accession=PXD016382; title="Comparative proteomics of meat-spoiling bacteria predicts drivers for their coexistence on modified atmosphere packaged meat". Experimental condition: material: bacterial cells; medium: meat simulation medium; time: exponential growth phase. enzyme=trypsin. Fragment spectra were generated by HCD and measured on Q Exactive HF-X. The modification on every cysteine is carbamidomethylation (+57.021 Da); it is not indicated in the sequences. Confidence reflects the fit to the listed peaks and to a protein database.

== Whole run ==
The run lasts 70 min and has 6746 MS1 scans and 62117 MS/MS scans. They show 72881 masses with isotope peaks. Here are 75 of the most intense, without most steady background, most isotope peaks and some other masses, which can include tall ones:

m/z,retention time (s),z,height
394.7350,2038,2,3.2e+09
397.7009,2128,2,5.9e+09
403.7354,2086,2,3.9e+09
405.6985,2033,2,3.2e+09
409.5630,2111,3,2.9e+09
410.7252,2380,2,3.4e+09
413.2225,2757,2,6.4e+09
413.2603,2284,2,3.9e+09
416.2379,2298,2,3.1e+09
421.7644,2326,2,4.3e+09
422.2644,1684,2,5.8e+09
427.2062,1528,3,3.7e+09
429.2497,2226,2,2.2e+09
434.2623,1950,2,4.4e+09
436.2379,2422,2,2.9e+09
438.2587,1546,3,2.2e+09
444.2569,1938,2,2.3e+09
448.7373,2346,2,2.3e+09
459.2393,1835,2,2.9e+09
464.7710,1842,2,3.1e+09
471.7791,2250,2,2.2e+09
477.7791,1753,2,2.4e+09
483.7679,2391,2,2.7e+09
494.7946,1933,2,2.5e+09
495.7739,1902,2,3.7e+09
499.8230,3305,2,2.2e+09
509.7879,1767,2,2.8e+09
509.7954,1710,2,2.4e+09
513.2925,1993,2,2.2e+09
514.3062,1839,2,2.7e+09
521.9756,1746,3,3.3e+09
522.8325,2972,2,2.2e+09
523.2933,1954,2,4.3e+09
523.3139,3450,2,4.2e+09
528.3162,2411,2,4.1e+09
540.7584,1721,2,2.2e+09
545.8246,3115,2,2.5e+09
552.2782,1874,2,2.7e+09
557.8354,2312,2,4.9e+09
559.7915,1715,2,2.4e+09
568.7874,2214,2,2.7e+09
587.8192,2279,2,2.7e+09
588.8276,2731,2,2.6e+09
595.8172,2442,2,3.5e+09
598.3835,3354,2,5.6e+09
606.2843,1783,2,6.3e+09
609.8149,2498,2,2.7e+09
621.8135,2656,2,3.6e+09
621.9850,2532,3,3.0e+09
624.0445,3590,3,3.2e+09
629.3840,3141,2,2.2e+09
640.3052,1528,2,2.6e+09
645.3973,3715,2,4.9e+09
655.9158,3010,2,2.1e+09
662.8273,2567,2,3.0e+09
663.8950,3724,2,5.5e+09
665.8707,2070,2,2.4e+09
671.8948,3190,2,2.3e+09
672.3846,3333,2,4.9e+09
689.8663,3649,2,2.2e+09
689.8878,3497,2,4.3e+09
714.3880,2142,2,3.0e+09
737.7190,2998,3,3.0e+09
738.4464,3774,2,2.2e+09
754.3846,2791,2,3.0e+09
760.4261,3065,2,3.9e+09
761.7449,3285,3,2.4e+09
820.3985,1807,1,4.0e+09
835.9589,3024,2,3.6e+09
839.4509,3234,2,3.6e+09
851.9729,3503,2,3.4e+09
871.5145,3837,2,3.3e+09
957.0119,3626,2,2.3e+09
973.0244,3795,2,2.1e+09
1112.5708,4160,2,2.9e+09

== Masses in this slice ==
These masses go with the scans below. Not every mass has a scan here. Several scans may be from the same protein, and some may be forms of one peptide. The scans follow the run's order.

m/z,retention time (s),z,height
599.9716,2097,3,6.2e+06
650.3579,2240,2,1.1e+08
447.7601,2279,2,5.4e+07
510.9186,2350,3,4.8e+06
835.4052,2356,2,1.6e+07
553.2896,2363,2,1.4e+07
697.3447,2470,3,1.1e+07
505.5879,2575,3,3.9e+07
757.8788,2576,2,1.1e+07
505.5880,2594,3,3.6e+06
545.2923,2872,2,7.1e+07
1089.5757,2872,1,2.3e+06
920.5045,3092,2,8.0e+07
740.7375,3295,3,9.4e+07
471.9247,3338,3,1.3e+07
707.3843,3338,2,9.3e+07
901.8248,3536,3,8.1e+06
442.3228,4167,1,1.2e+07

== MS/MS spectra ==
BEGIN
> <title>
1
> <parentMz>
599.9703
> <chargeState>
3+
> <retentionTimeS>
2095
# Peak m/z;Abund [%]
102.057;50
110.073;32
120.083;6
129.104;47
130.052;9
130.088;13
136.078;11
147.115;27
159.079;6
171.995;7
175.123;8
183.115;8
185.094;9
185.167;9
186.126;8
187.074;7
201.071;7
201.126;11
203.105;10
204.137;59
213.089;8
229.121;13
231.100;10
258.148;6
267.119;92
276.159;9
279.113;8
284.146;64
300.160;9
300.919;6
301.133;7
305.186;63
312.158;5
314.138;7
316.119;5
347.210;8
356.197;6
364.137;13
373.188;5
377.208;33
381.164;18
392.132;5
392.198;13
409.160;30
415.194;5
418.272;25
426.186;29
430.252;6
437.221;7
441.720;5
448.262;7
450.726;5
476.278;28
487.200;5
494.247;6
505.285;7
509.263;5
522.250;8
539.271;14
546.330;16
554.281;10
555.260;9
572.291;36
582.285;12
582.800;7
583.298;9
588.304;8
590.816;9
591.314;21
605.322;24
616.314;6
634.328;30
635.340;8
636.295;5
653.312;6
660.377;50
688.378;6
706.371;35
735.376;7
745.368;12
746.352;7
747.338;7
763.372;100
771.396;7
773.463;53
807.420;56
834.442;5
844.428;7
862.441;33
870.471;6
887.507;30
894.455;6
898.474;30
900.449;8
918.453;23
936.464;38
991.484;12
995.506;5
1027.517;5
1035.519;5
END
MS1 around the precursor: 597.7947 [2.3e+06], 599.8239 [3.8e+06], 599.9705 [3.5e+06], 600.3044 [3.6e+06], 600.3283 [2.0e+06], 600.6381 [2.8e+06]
Fragment ions:
y1 +K	147.115
y2 +E	276.159
y3 +T	377.208
y4 +V	476.278
y5 +E	605.322
y6 +T	706.371
y7 +T	807.420
y8 +E	936.464
b3 +KAF	347.210
b4 +T	448.262
b5 +G	505.285
b6 +E	634.328
b7 +E	763.372
b8 +V	862.441
b9 +E	991.484
y1-H2O	129.104
y1-NH3	130.088
y2-H2O	258.148
y8-H2O	918.453
y9-H2O^2+	509.263
b2-NH3	183.115
b4-H2O	430.252
b6-H2O	616.314
b7-H2O	745.368
b7-NH3	746.352
b7-H2O^2+	373.188
b8-H2O	844.428
a7	735.376
a8	834.442
int. GEE	316.119
E immonium	102.057
F immonium	120.083
Call: KAFTGEEVETTEVTEK (very high)

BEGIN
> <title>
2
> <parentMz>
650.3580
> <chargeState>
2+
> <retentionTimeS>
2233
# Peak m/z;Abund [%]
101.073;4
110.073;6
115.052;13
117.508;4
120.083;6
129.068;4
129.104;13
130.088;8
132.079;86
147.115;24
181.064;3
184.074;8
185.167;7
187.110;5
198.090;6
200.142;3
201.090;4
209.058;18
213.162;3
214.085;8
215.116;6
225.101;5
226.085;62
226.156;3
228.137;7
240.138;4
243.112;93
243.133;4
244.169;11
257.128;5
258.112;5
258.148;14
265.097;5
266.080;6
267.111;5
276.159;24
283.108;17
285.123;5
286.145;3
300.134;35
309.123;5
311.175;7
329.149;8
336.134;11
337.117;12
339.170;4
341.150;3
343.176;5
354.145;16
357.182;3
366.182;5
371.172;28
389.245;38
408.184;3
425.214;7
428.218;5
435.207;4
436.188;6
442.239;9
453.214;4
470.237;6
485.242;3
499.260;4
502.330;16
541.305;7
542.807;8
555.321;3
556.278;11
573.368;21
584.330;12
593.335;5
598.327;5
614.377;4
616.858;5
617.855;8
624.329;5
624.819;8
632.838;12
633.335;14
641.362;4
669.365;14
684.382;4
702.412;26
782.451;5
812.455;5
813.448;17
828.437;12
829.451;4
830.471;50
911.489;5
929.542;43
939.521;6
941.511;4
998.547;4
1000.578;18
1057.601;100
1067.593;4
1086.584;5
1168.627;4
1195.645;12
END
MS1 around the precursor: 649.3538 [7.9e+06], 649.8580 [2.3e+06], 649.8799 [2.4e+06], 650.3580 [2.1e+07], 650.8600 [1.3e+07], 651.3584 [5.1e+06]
Fragment ions:
y1 +K	147.115
y2 +E	276.159
y3 +I	389.245
y4 +I	502.330
y5 +A	573.368
y6 +E	702.412
y7 +Q	830.471
y8 +V	929.542
y9 +A	1000.578
y10 +G	1057.601
y11^2+ +Q	593.335
b2 +NQ	243.112
b3 +G	300.134
b4 +A	371.172
b5 +V	470.237
y1-H2O	129.104
y1-NH3	130.088
y2-H2O	258.148
y7-H2O	812.455
y7-NH3	813.448
y11-NH3	1168.627
y11-H2O^2+	584.330
b2-H2O	225.101
b2-NH3	226.085
b3-NH3	283.108
b4-NH3	354.145
b5-NH3	453.214
a2	215.116
a4	343.176
int. GA	129.068
int. VQ-CO	200.142
int. EA	201.090
int. VQ	228.137
int. QGA	257.128
int. QE	258.112
int. QEA	329.149
int. VQE-H2O	339.170
int. VQE	357.182
int. AVQE	428.218
int. QEAI	442.239
Q immonium	101.073
Call: NQGAVQEAIIEK (very high)

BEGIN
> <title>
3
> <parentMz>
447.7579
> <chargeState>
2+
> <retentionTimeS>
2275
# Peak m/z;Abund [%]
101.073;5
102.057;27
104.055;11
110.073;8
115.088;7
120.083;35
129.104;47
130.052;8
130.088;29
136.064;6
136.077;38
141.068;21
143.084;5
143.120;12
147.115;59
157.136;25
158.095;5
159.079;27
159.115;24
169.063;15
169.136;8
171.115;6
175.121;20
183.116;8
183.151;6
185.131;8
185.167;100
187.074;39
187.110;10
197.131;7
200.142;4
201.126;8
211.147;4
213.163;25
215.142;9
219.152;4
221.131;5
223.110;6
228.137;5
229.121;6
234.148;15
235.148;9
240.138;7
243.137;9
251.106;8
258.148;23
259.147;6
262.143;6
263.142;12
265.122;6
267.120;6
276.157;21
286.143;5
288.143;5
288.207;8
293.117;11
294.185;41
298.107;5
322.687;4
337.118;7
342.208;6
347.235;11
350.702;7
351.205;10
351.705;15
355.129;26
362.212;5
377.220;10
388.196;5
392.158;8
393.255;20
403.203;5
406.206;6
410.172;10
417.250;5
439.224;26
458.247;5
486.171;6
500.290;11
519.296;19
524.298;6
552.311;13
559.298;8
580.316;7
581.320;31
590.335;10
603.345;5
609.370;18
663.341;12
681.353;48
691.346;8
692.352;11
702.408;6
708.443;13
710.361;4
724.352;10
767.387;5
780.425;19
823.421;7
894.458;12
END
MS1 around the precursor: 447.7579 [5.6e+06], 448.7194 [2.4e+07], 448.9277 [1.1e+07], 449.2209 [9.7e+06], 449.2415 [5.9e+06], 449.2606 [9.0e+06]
Fragment ions:
y1 +K	147.115
y2 +E	276.157
y3 +Y	439.224
y4 +I	552.311
y5 +E	681.353
y6 +V	780.425
b2 +LV	213.163
b3 +E	342.208
y1-H2O	129.104
y1-NH3	130.088
y2-H2O	258.148
y5-H2O	663.341
a2	185.167
E immonium	102.057
Y immonium	136.077
Call: LVEIYEK with an M+1 precursor (very high)

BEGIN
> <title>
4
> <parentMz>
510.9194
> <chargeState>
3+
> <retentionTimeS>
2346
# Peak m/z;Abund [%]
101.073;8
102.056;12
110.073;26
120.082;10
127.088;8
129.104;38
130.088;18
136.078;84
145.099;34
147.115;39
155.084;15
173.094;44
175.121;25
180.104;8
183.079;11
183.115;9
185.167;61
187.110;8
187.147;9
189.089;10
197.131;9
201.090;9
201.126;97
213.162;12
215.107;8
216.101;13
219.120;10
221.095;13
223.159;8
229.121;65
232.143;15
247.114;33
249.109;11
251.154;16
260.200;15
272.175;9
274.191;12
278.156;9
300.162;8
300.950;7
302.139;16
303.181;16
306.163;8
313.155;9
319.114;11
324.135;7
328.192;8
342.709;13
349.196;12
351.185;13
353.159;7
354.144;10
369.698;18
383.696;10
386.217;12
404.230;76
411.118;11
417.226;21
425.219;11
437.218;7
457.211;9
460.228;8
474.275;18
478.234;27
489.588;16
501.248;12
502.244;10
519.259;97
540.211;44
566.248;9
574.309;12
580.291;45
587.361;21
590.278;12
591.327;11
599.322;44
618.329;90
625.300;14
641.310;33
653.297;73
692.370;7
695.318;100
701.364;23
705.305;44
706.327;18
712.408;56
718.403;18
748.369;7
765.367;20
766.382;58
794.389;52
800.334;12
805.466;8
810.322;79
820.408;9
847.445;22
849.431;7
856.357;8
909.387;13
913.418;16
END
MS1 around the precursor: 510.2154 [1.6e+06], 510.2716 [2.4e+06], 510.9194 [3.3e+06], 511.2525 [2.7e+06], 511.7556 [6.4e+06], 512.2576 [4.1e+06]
Fragment ions:
y1 +R	175.121
y2 +G	232.143
y3 +A	303.181
y4 +T	404.230
y5 +D	519.259
y6 +V	618.329
y7 +M(ox)	765.367
b3 +SEH	354.144
b5 +AD	540.211
b6 +I	653.297
b7 +L	766.382
b7^2+	383.696
b8 +M(ox)	913.418
b8^2+	457.211
y4-H2O	386.217
y5-H2O	501.248
y7-CH4SO	701.364
b7-H2O	748.369
a2	189.089
a6	625.300
precursor-CH4SO^3+	489.588
int. HAD	324.135
int. HADI	437.218
E immonium	102.056
H immonium	110.073
Call: SEHADILM(ox)VDTAGR (very high)
Probably co-isolated: TAEMIAEVR, charge 2, m/z 510.27; its peaks: b2 173.094, y2 274.191, b3 302.139, y4 474.275, y5 587.361, y6 718.403, y7 847.445

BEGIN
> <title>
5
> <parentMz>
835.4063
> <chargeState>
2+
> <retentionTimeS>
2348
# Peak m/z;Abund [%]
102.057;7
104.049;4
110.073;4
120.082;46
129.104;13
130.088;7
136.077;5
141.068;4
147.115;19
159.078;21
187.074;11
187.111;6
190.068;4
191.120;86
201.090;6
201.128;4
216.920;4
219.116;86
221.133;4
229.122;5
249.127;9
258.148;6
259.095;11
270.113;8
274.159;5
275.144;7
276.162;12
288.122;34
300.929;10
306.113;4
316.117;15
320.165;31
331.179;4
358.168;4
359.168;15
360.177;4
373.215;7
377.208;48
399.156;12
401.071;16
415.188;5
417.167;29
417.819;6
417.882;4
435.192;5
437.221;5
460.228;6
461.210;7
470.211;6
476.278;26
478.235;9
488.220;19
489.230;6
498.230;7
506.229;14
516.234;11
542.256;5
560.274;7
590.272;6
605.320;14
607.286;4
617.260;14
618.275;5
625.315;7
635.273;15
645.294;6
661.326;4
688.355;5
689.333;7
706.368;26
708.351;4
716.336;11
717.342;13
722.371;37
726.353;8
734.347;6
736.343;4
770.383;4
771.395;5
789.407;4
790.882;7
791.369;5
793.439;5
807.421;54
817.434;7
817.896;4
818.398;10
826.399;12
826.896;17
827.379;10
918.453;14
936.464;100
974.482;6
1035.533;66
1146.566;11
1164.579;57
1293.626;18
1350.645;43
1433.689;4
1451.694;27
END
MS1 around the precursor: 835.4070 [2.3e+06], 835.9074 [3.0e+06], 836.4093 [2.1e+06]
Against scan 1, this peptide measures about 128.09 Da lighter. Shared peaks include scan 1's y1, y2, y3, y4, y5, y6, y7 and y8. Moved by the same mass: scan 1's b3 to 219.116 (b2 here), b4 to 320.165 (b3 here), b6 to 506.229 (b5 here), b7 to 635.273 (b6 here), b8 to 734.347 (b7 here).
Fragment ions:
y1 +K	147.115
y2 +E	276.162
y3 +T	377.208
y4 +V	476.278
y5 +E	605.320
y6 +T	706.368
y7 +T	807.421
y8 +E	936.464
y9 +V	1035.533
y10 +E	1164.579
y11 +E	1293.626
y12 +G	1350.645
y13 +T	1451.694
y13^2+	726.353
b2 +AF	219.116
b3 +T	320.165
b5 +GE	506.229
b6 +E	635.273
b7 +V	734.347
y1-H2O	129.104
y1-NH3	130.088
y2-H2O	258.148
y3-NH3	360.177
y6-H2O	688.355
y7-H2O	789.407
y8-H2O	918.453
y8-NH3^2+	460.228
y10-H2O	1146.566
y13-H2O	1433.689
y13-H2O^2+	717.342
y14-H2O^2+	790.882
y14-NH3^2+	791.369
b5-H2O	488.220
b6-H2O	617.260
b7-H2O	716.336
a2	191.120
a5	478.235
precursor-H2O^2+	826.399
precursor-NH3^2+	826.896
int. TG-H2O	141.068
int. TG	159.078
int. GE	187.074
int. VT	201.128
int. FT-CO	221.133
int. EV	229.122
int. FT	249.127
int. EE	259.095
int. TGE-H2O	270.113
int. TGE	288.122
int. GEE	316.117
int. EEV	358.168
int. GEEV	415.188
int. TGEE	417.167
int. FTGE	435.192
E immonium	102.057
F immonium	120.082
Call: AFTGEEVETTEVTEK (very high)

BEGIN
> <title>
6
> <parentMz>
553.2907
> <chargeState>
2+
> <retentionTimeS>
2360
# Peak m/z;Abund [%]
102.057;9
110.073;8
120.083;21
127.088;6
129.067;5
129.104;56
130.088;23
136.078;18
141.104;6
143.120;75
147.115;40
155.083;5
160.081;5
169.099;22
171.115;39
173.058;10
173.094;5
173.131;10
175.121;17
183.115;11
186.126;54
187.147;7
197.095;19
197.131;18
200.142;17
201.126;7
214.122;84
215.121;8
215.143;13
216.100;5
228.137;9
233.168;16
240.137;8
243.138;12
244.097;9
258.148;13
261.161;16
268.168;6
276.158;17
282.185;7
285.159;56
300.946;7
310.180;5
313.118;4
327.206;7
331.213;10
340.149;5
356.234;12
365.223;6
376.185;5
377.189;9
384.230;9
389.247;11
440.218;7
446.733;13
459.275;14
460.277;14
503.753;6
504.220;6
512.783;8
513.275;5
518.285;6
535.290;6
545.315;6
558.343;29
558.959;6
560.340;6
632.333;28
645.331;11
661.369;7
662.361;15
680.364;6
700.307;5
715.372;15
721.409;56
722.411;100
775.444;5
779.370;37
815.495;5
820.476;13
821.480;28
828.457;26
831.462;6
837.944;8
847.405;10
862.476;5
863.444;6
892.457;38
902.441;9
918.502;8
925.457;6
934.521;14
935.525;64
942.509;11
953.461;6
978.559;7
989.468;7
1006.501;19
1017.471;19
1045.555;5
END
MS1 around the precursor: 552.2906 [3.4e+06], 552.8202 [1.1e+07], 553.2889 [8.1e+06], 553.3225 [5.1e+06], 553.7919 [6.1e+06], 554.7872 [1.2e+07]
Fragment ions:
y1 +K	147.115
y2 +E	276.158
y3 +L	389.247
y4 +E	518.285
y5 +N	632.333
y6 +M(ox)	779.370
y7 +L	892.457
y7^2+	446.733
y8 +N	1006.501
y8^2+	503.753
b2 +VN	214.122
b3 +L	327.206
y1-H2O	129.104
y1-NH3	130.088
y2-H2O	258.148
y6-CH4SO	715.372
y7-CH4SO	828.457
y8-NH3	989.468
b2-NH3	197.095
b3-NH3	310.180
b6-NH3	700.307
a2	186.126
int. LM(ox)NE	504.220
E immonium	102.057
Call: VNLM(ox)NELEK (very high)

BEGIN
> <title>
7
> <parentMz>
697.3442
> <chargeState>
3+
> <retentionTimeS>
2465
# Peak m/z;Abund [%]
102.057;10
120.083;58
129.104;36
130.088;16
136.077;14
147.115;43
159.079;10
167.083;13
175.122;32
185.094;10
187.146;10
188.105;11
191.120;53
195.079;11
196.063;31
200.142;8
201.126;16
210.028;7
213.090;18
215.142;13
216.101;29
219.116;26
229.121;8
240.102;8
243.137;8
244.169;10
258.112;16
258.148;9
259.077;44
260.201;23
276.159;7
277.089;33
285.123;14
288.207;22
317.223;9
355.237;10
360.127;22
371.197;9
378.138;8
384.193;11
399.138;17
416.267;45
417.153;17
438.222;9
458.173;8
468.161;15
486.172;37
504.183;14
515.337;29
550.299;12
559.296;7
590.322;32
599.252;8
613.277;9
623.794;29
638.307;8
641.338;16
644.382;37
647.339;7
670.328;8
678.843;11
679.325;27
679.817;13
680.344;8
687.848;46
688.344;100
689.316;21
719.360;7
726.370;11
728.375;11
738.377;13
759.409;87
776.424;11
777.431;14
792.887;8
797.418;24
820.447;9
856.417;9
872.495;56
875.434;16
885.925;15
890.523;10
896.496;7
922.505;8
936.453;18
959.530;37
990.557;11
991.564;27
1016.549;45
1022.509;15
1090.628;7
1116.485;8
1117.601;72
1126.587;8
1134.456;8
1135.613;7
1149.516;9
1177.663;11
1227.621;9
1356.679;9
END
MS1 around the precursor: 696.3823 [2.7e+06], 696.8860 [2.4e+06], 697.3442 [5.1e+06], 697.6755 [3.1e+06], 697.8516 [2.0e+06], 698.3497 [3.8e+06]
Relative to scan 5, the neutral mass is about 420.21 Da heavier. Recurring here: that scan's b2, y1 and y2. Moved by the same mass: that scan's y3 to 797.418 (y6 here), y4 to 896.496 (y7 here), y6 to 1126.587 (y9 here), y7 to 1227.621 (y10 here), y8 to 1356.679 (y11 here).
Fragment ions:
y1 +K	147.115
y2 +E	276.159
y6	797.418
y7 +V	896.496
y9 +TE	1126.587
y10 +T	1227.621
y11 +E	1356.679
y11^2+	678.843
y12^2+ +V	728.375
y13^2+ +E	792.887
y15^2+ +GE	885.925
y16^2+ +T	936.453
b2 +AF	219.116
y1-H2O	129.104
y1-NH3	130.088
y2-H2O	258.148
y4-NH3	550.299
y11-NH3^2+	670.328
y12-H2O^2+	719.360
a2	191.120
E immonium	102.057
F immonium	120.083
Y immonium	136.077
Call: AFTGEEVETTEVTEKYEK (very high)

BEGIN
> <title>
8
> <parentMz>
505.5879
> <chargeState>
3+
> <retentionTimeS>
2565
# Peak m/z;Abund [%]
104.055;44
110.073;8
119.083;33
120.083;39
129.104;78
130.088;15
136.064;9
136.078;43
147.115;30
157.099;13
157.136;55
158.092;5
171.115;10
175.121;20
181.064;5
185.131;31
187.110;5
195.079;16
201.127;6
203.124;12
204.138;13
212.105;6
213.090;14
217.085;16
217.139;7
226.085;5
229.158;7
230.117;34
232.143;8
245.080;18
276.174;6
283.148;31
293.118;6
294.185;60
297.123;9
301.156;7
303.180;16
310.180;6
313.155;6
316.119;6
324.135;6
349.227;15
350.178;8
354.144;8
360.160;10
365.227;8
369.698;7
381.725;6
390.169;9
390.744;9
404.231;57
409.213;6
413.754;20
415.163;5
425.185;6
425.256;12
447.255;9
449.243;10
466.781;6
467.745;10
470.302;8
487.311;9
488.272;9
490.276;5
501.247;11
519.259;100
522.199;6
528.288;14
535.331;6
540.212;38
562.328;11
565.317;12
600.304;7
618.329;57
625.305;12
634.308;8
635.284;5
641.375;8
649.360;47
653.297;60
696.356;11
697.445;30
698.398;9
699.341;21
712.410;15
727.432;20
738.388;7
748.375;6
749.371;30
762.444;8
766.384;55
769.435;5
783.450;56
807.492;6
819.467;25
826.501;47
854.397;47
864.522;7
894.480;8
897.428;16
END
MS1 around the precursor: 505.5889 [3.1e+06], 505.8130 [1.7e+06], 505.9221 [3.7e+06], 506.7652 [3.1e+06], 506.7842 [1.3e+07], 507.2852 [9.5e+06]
Against scan 4, the neutral mass is about 15.99 Da lighter. Shared peaks include scan 4's b6, b7, y1, y2, y3, y4, y5 and y6. Moved by the same mass: scan 4's b8 to 897.428, y7 to 749.371.
Fragment ions:
y1 +R	175.121
y2 +G	232.143
y3 +A	303.180
y4 +T	404.231
y5 +D	519.259
y6 +V	618.329
y7 +M	749.371
y9^2+ +IL	488.272
b2 +SE	217.085
b3 +H	354.144
b4 +A	425.185
b5 +D	540.212
b6 +I	653.297
b7 +L	766.384
b8 +M	897.428
y1-NH3	158.092
y5-H2O	501.247
y6-NH3^2+	301.156
b5-H2O	522.199
b6-H2O	635.284
b7-H2O	748.375
a6	625.305
a7	738.388
int. TAG-H2O	212.105
int. TAG	230.117
int. HAD	324.135
M immonium	104.055
H immonium	110.073
Call: SEHADILMVDTAGR (very high)

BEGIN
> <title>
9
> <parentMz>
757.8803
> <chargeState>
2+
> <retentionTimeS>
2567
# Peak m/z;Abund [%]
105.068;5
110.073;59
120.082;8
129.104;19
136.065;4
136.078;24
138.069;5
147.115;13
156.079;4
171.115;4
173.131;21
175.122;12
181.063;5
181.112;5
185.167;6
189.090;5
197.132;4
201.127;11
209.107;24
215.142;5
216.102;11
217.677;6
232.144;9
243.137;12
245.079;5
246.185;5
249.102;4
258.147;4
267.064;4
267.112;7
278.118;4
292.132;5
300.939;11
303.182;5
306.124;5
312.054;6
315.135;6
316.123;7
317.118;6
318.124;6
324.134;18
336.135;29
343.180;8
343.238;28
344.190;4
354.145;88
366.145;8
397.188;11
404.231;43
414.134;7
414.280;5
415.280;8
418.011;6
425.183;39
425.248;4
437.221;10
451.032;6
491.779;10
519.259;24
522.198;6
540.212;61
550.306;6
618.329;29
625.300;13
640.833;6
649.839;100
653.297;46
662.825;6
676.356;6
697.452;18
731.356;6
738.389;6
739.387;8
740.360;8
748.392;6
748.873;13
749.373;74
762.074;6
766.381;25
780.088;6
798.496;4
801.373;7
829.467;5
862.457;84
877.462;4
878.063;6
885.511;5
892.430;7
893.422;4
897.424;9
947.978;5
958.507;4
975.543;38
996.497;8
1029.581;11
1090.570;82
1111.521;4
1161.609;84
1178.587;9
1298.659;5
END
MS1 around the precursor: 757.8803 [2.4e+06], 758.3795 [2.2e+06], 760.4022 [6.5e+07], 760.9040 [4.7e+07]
The same neutral mass as scan 8, at another charge and at about the same time. Recurring here: scan 8's b8, y1, y2, y3, y4, y5, y6 and y7.
Fragment ions:
y1 +R	175.122
y2 +G	232.144
y3 +A	303.182
y4 +T	404.231
y5 +D	519.259
y6 +V	618.329
y7 +M	749.373
y8 +L	862.457
y9 +I	975.543
y10 +D	1090.570
y11 +A	1161.609
y12 +H	1298.659
y12^2+	649.839
b3 +SEH	354.145
b4 +A	425.183
b5 +D	540.212
b6 +I	653.297
b7 +L	766.381
b8 +M	897.424
b9 +V	996.497
b10 +D	1111.521
y7-H2O	731.356
y9-NH3	958.507
y12-H2O^2+	640.833
b3-H2O	336.135
b5-H2O	522.198
a2	189.090
a4	397.188
a6	625.300
a7	738.389
precursor-H2O^2+	748.873
int. HA-CO	181.112
int. HA	209.107
int. EH-H2O	249.102
int. EH	267.112
int. HAD	324.134
int. HADI	437.221
H immonium	110.073
Call: SEHADILMVDTAGR (very high)

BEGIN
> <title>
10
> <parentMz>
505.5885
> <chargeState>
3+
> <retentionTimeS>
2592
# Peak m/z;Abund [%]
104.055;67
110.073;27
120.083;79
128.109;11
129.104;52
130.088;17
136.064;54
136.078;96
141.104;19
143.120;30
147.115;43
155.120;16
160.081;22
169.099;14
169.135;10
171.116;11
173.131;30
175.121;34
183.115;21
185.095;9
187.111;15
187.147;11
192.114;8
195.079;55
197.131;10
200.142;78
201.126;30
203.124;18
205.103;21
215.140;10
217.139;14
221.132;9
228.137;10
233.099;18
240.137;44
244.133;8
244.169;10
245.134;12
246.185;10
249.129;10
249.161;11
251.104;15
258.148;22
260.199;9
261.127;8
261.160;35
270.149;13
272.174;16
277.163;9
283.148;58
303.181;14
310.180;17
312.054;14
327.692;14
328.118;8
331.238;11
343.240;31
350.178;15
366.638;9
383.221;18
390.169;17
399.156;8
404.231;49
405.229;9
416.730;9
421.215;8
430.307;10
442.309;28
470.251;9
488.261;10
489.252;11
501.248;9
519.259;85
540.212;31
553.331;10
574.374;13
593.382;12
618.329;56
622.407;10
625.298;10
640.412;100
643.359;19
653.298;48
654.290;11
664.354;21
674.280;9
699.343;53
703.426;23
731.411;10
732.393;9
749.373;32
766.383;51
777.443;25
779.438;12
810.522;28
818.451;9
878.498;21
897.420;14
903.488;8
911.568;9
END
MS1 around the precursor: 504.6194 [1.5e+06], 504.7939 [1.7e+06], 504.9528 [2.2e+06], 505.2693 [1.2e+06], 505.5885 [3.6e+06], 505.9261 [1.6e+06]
Same precursor as scan 8 and at about the same time. The peaks in common include that scan's b7, b8, y1, y3, y4, y5, y6 and y7.
Fragment ions:
y1 +R	175.121
y3 +AG	303.181
y4 +T	404.231
y5 +D	519.259
y6 +V	618.329
y7 +M	749.373
b5	540.212
b6 +I	653.298
b7 +L	766.383
b8 +M	897.420
y5-H2O	501.248
a6	625.298
M immonium	104.055
H immonium	110.073
Call: SEHADILMVDTAGR (very high)

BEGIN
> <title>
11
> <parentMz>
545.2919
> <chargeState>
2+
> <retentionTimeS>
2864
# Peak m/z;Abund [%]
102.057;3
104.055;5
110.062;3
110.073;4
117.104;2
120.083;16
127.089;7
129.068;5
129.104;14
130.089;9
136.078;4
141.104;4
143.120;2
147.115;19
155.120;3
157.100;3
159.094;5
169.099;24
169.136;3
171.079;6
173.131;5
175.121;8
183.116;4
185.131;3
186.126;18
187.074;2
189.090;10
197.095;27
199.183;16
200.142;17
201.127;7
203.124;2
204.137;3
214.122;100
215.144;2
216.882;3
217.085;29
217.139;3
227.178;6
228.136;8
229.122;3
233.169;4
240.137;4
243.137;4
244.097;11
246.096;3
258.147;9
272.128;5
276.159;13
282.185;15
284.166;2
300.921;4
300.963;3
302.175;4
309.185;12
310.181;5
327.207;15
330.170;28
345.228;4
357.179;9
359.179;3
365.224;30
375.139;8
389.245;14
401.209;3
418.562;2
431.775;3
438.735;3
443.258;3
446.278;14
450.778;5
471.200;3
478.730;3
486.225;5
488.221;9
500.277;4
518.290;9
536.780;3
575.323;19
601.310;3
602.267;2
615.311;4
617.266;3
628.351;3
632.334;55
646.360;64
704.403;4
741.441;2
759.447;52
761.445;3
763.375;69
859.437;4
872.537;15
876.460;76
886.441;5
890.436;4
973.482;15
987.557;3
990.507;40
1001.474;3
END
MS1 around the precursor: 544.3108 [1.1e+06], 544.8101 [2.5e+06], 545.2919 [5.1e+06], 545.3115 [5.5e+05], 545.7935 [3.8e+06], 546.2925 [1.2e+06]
Compared with scan 6, the neutral mass is about 16.00 Da lighter. Recurring here: scan 6's b2, b3, y1, y2, y3, y4 and y5. Shifted by that mass, divided by the ion's charge: scan 6's y6 to 763.375, y7 to 876.460, y7^2+ to 438.735, y8 to 990.507.
Fragment ions:
y1 +K	147.115
y2 +E	276.159
y3 +L	389.245
y4 +E	518.290
y5 +N	632.334
y6 +M	763.375
y7 +L	876.460
y7^2+	438.735
y8 +N	990.507
b2 +VN	214.122
b3 +L	327.207
y1-H2O	129.104
y1-NH3	130.089
y2-H2O	258.147
y4-H2O	500.277
y5-NH3	615.311
y7-NH3	859.437
y8-NH3	973.482
b2-NH3	197.095
b3-NH3	310.181
a2	186.126
precursor-NH3^2+	536.780
int. NL-CO	200.142
int. EL-CO	215.144
int. NL	228.136
int. EL	243.137
int. NE	244.097
int. MN	246.096
int. NEL	357.179
int. NLM	359.179
int. MNE	375.139
int. NELE	486.225
int. LMNE	488.221
E immonium	102.057
M immonium	104.055
Call: VNLMNELEK (very high)
Probably co-isolated: TDILAETGIR, charge 2, m/z 544.81; its peaks: y1 175.121, b2 217.085, b3 330.170, y3 345.228, b4 443.258, y4 446.278, y5 575.323, y6 646.360, y7 759.447, y8 872.537, y9 987.557

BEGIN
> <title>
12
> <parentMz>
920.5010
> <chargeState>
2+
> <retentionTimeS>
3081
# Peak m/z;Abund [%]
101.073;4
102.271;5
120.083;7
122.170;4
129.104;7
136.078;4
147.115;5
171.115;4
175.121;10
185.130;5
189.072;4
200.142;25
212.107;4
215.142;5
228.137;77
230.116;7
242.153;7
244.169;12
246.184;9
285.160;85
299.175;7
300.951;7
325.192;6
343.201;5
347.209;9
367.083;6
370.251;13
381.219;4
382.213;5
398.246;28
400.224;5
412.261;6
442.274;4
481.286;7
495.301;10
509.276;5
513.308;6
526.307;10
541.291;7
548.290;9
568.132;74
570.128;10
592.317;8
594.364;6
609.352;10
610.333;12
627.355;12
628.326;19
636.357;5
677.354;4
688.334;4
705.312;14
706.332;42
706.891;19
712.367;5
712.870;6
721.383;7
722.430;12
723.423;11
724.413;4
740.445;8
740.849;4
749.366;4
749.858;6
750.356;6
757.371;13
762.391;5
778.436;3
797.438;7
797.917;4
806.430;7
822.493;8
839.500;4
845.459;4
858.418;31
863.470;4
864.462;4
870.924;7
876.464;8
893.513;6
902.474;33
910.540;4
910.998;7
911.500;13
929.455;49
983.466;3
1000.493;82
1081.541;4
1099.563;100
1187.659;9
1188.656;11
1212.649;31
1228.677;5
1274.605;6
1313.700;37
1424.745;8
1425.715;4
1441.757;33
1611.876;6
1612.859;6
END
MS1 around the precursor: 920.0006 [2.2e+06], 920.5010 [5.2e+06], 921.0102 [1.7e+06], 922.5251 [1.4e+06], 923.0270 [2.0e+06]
Fragment ions: -
Call: not identified

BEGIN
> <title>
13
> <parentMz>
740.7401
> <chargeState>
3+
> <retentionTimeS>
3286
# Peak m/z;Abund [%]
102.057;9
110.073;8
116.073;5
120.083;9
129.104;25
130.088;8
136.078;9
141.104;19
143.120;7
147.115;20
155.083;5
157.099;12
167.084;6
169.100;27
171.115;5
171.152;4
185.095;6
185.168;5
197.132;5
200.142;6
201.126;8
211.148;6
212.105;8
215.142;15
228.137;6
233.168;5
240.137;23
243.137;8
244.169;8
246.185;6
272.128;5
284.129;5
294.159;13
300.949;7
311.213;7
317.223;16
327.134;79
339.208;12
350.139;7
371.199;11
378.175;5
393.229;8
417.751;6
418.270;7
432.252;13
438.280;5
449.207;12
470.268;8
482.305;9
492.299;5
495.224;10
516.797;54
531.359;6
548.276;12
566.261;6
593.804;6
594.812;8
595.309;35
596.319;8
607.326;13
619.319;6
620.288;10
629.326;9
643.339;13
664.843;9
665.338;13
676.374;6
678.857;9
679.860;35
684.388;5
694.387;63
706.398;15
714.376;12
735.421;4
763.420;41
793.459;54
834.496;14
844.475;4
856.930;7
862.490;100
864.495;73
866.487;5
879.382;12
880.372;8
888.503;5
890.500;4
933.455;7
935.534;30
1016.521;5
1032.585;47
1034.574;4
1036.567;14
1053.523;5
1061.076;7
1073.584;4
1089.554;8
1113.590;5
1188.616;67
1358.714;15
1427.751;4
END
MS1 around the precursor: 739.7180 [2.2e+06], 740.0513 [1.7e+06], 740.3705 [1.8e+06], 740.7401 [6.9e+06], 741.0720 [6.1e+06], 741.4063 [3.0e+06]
Fragment ions:
y1 +K	147.115
y2 +V	246.185
y3 +A	317.223
y4 +D	432.252
y6 +VY	694.387
y7 +V	793.459
y8 +A	864.495
y9 +A	935.534
y10 +P	1032.585
y10^2+	516.797
y14	1358.714
y14^2+	679.860
y22^2+	1061.076
b2 +VG	157.099
b4 +VD	371.199
b5 +V	470.268
b7 +VH	706.398
b8 +G	763.420
b9 +V	862.490
b12 +PGG	1073.584
b13 +D	1188.616
b13^2+	594.812
b14^2+ +P	643.339
b15^2+ +A	678.857
b16 +A	1427.751
b16^2+	714.376
y1-NH3	130.088
y6-H2O	676.374
b9-H2O	844.475
a2	129.104
a8	735.421
a9	834.496
int. PA-CO	141.104
int. AV-CO	143.120
int. PG	155.083
int. PA	169.100
int. AV	171.115
int. VP	197.132
int. PGG	212.105
int. PAA	240.137
int. GVD	272.128
int. DPA	284.129
int. VHG	294.159
int. PGGD	327.134
int. PAAV	339.208
int. YDA	350.139
int. VVHG	393.229
int. PAAVV	438.280
int. VYDA	449.207
int. PGGDPA	495.224
H immonium	110.073
Y immonium	136.078
Call: VGVDVVHGVPGGDPAAVVYDAVK (very high)

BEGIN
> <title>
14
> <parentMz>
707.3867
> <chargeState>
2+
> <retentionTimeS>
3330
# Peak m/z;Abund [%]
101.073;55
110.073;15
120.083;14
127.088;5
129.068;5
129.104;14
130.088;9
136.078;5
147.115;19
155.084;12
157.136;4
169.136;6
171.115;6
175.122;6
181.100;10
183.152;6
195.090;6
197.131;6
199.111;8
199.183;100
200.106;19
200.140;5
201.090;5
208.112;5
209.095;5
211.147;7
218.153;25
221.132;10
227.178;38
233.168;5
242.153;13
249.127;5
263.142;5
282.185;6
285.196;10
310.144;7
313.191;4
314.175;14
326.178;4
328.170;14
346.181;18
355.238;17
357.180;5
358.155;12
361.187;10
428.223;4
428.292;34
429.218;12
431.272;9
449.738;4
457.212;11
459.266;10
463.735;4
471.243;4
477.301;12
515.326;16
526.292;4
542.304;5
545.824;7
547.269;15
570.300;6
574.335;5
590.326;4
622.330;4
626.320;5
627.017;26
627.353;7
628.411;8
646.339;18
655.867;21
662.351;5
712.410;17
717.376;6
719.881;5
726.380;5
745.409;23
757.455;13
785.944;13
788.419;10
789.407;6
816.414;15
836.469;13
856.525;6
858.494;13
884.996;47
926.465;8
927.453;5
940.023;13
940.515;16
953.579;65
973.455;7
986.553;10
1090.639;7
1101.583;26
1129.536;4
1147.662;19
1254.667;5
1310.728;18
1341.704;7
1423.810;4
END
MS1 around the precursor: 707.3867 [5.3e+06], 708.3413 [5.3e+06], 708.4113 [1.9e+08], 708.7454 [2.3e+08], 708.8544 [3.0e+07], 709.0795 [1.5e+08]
Fragment ions:
y1 +R	175.122
y3 +GE	361.187
y4 +W	547.269
y5 +V	646.339
y6 +V	745.409
y7 +L	858.494
y8 +Q	986.553
y9 +D	1101.583
b2 +AG	129.068
b3 +A	200.106
b4 +I	313.191
b5 +D	428.223
a2	101.073
a4	285.196
Call: AGAIDQLVVWGER (very high)

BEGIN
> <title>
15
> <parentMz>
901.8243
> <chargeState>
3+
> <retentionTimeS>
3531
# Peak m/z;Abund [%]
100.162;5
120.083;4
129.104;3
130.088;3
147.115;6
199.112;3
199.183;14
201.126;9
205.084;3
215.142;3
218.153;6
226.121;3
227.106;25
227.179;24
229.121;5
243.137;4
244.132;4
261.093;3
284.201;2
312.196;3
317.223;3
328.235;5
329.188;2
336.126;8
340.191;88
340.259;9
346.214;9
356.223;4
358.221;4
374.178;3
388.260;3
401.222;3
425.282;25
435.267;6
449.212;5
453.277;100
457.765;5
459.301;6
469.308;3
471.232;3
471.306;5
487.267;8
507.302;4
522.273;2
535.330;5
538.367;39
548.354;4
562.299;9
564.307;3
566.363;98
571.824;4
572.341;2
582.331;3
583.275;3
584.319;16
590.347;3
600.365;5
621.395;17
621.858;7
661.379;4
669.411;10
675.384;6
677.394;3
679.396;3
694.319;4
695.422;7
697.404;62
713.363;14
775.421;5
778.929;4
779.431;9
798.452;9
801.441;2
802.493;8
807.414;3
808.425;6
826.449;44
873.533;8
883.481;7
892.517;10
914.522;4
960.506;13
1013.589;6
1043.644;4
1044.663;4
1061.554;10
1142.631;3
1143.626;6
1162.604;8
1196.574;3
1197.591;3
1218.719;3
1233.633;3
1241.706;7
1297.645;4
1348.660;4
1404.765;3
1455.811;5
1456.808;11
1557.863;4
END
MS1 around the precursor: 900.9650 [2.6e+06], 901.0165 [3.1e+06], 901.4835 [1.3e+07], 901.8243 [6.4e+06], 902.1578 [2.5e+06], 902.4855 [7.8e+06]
Fragment ions:
y1 +K	147.115
y2 +A	218.153
y3 +Q	346.214
y4 +I	459.301
y5 +M	590.347
y6 +A	661.379
y7 +N	775.421
y9 +GQ	960.506
y10 +T	1061.554
y11 +T	1162.604
y12 +A	1233.633
y13 +D	1348.660
b2 +EV	229.121
b11	1142.631
b11^2+	571.824
b12 +V	1241.706
y1-H2O	129.104
y1-NH3	130.088
y3-NH3	329.188
y10-H2O^2+	522.273
a2	201.126
b11 iso1	1143.626
Call: EVPGAPHEVLLVLDATTGQNAMIQAK with an M+1 precursor (high)

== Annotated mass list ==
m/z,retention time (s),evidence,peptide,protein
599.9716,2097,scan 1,KAFTGEEVETTEVTEK,ftsY
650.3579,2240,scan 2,NQGAVQEAIIEK,ftsY
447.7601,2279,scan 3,LVEIYEK with an M+1 precursor,ftsY
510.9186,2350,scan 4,SEHADILM(ox)VDTAGR,ftsY
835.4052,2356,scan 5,AFTGEEVETTEVTEK,ftsY
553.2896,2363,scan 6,VNLM(ox)NELEK,ftsY
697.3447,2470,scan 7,AFTGEEVETTEVTEKYEK,ftsY
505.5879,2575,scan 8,SEHADILMVDTAGR,ftsY
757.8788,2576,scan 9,SEHADILMVDTAGR,ftsY
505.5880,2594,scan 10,SEHADILMVDTAGR,ftsY
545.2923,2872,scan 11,VNLMNELEK,ftsY
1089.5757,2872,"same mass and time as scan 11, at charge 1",VNLMNELEK,ftsY
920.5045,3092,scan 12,unknown,-
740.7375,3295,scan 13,VGVDVVHGVPGGDPAAVVYDAVK,ftsY
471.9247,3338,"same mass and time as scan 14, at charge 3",AGAIDQLVVWGER,ftsY
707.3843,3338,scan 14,AGAIDQLVVWGER,ftsY
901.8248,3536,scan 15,EVPGAPHEVLLVLDATTGQNAMIQAK with an M+1 precursor,ftsY
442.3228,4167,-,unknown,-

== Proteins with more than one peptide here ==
- Scans 1, 2, 3, 4, 5, 6, 7, 8, 9, 10, 11, 13, 14 and 15: 10 peptides of Signal recognition particle receptor FtsY (ftsY, A0A4R9CH62). These scans cover residues 9-27, 90-108, 164-199, 203-216, 221-229 and 237-262 of its 333 residues.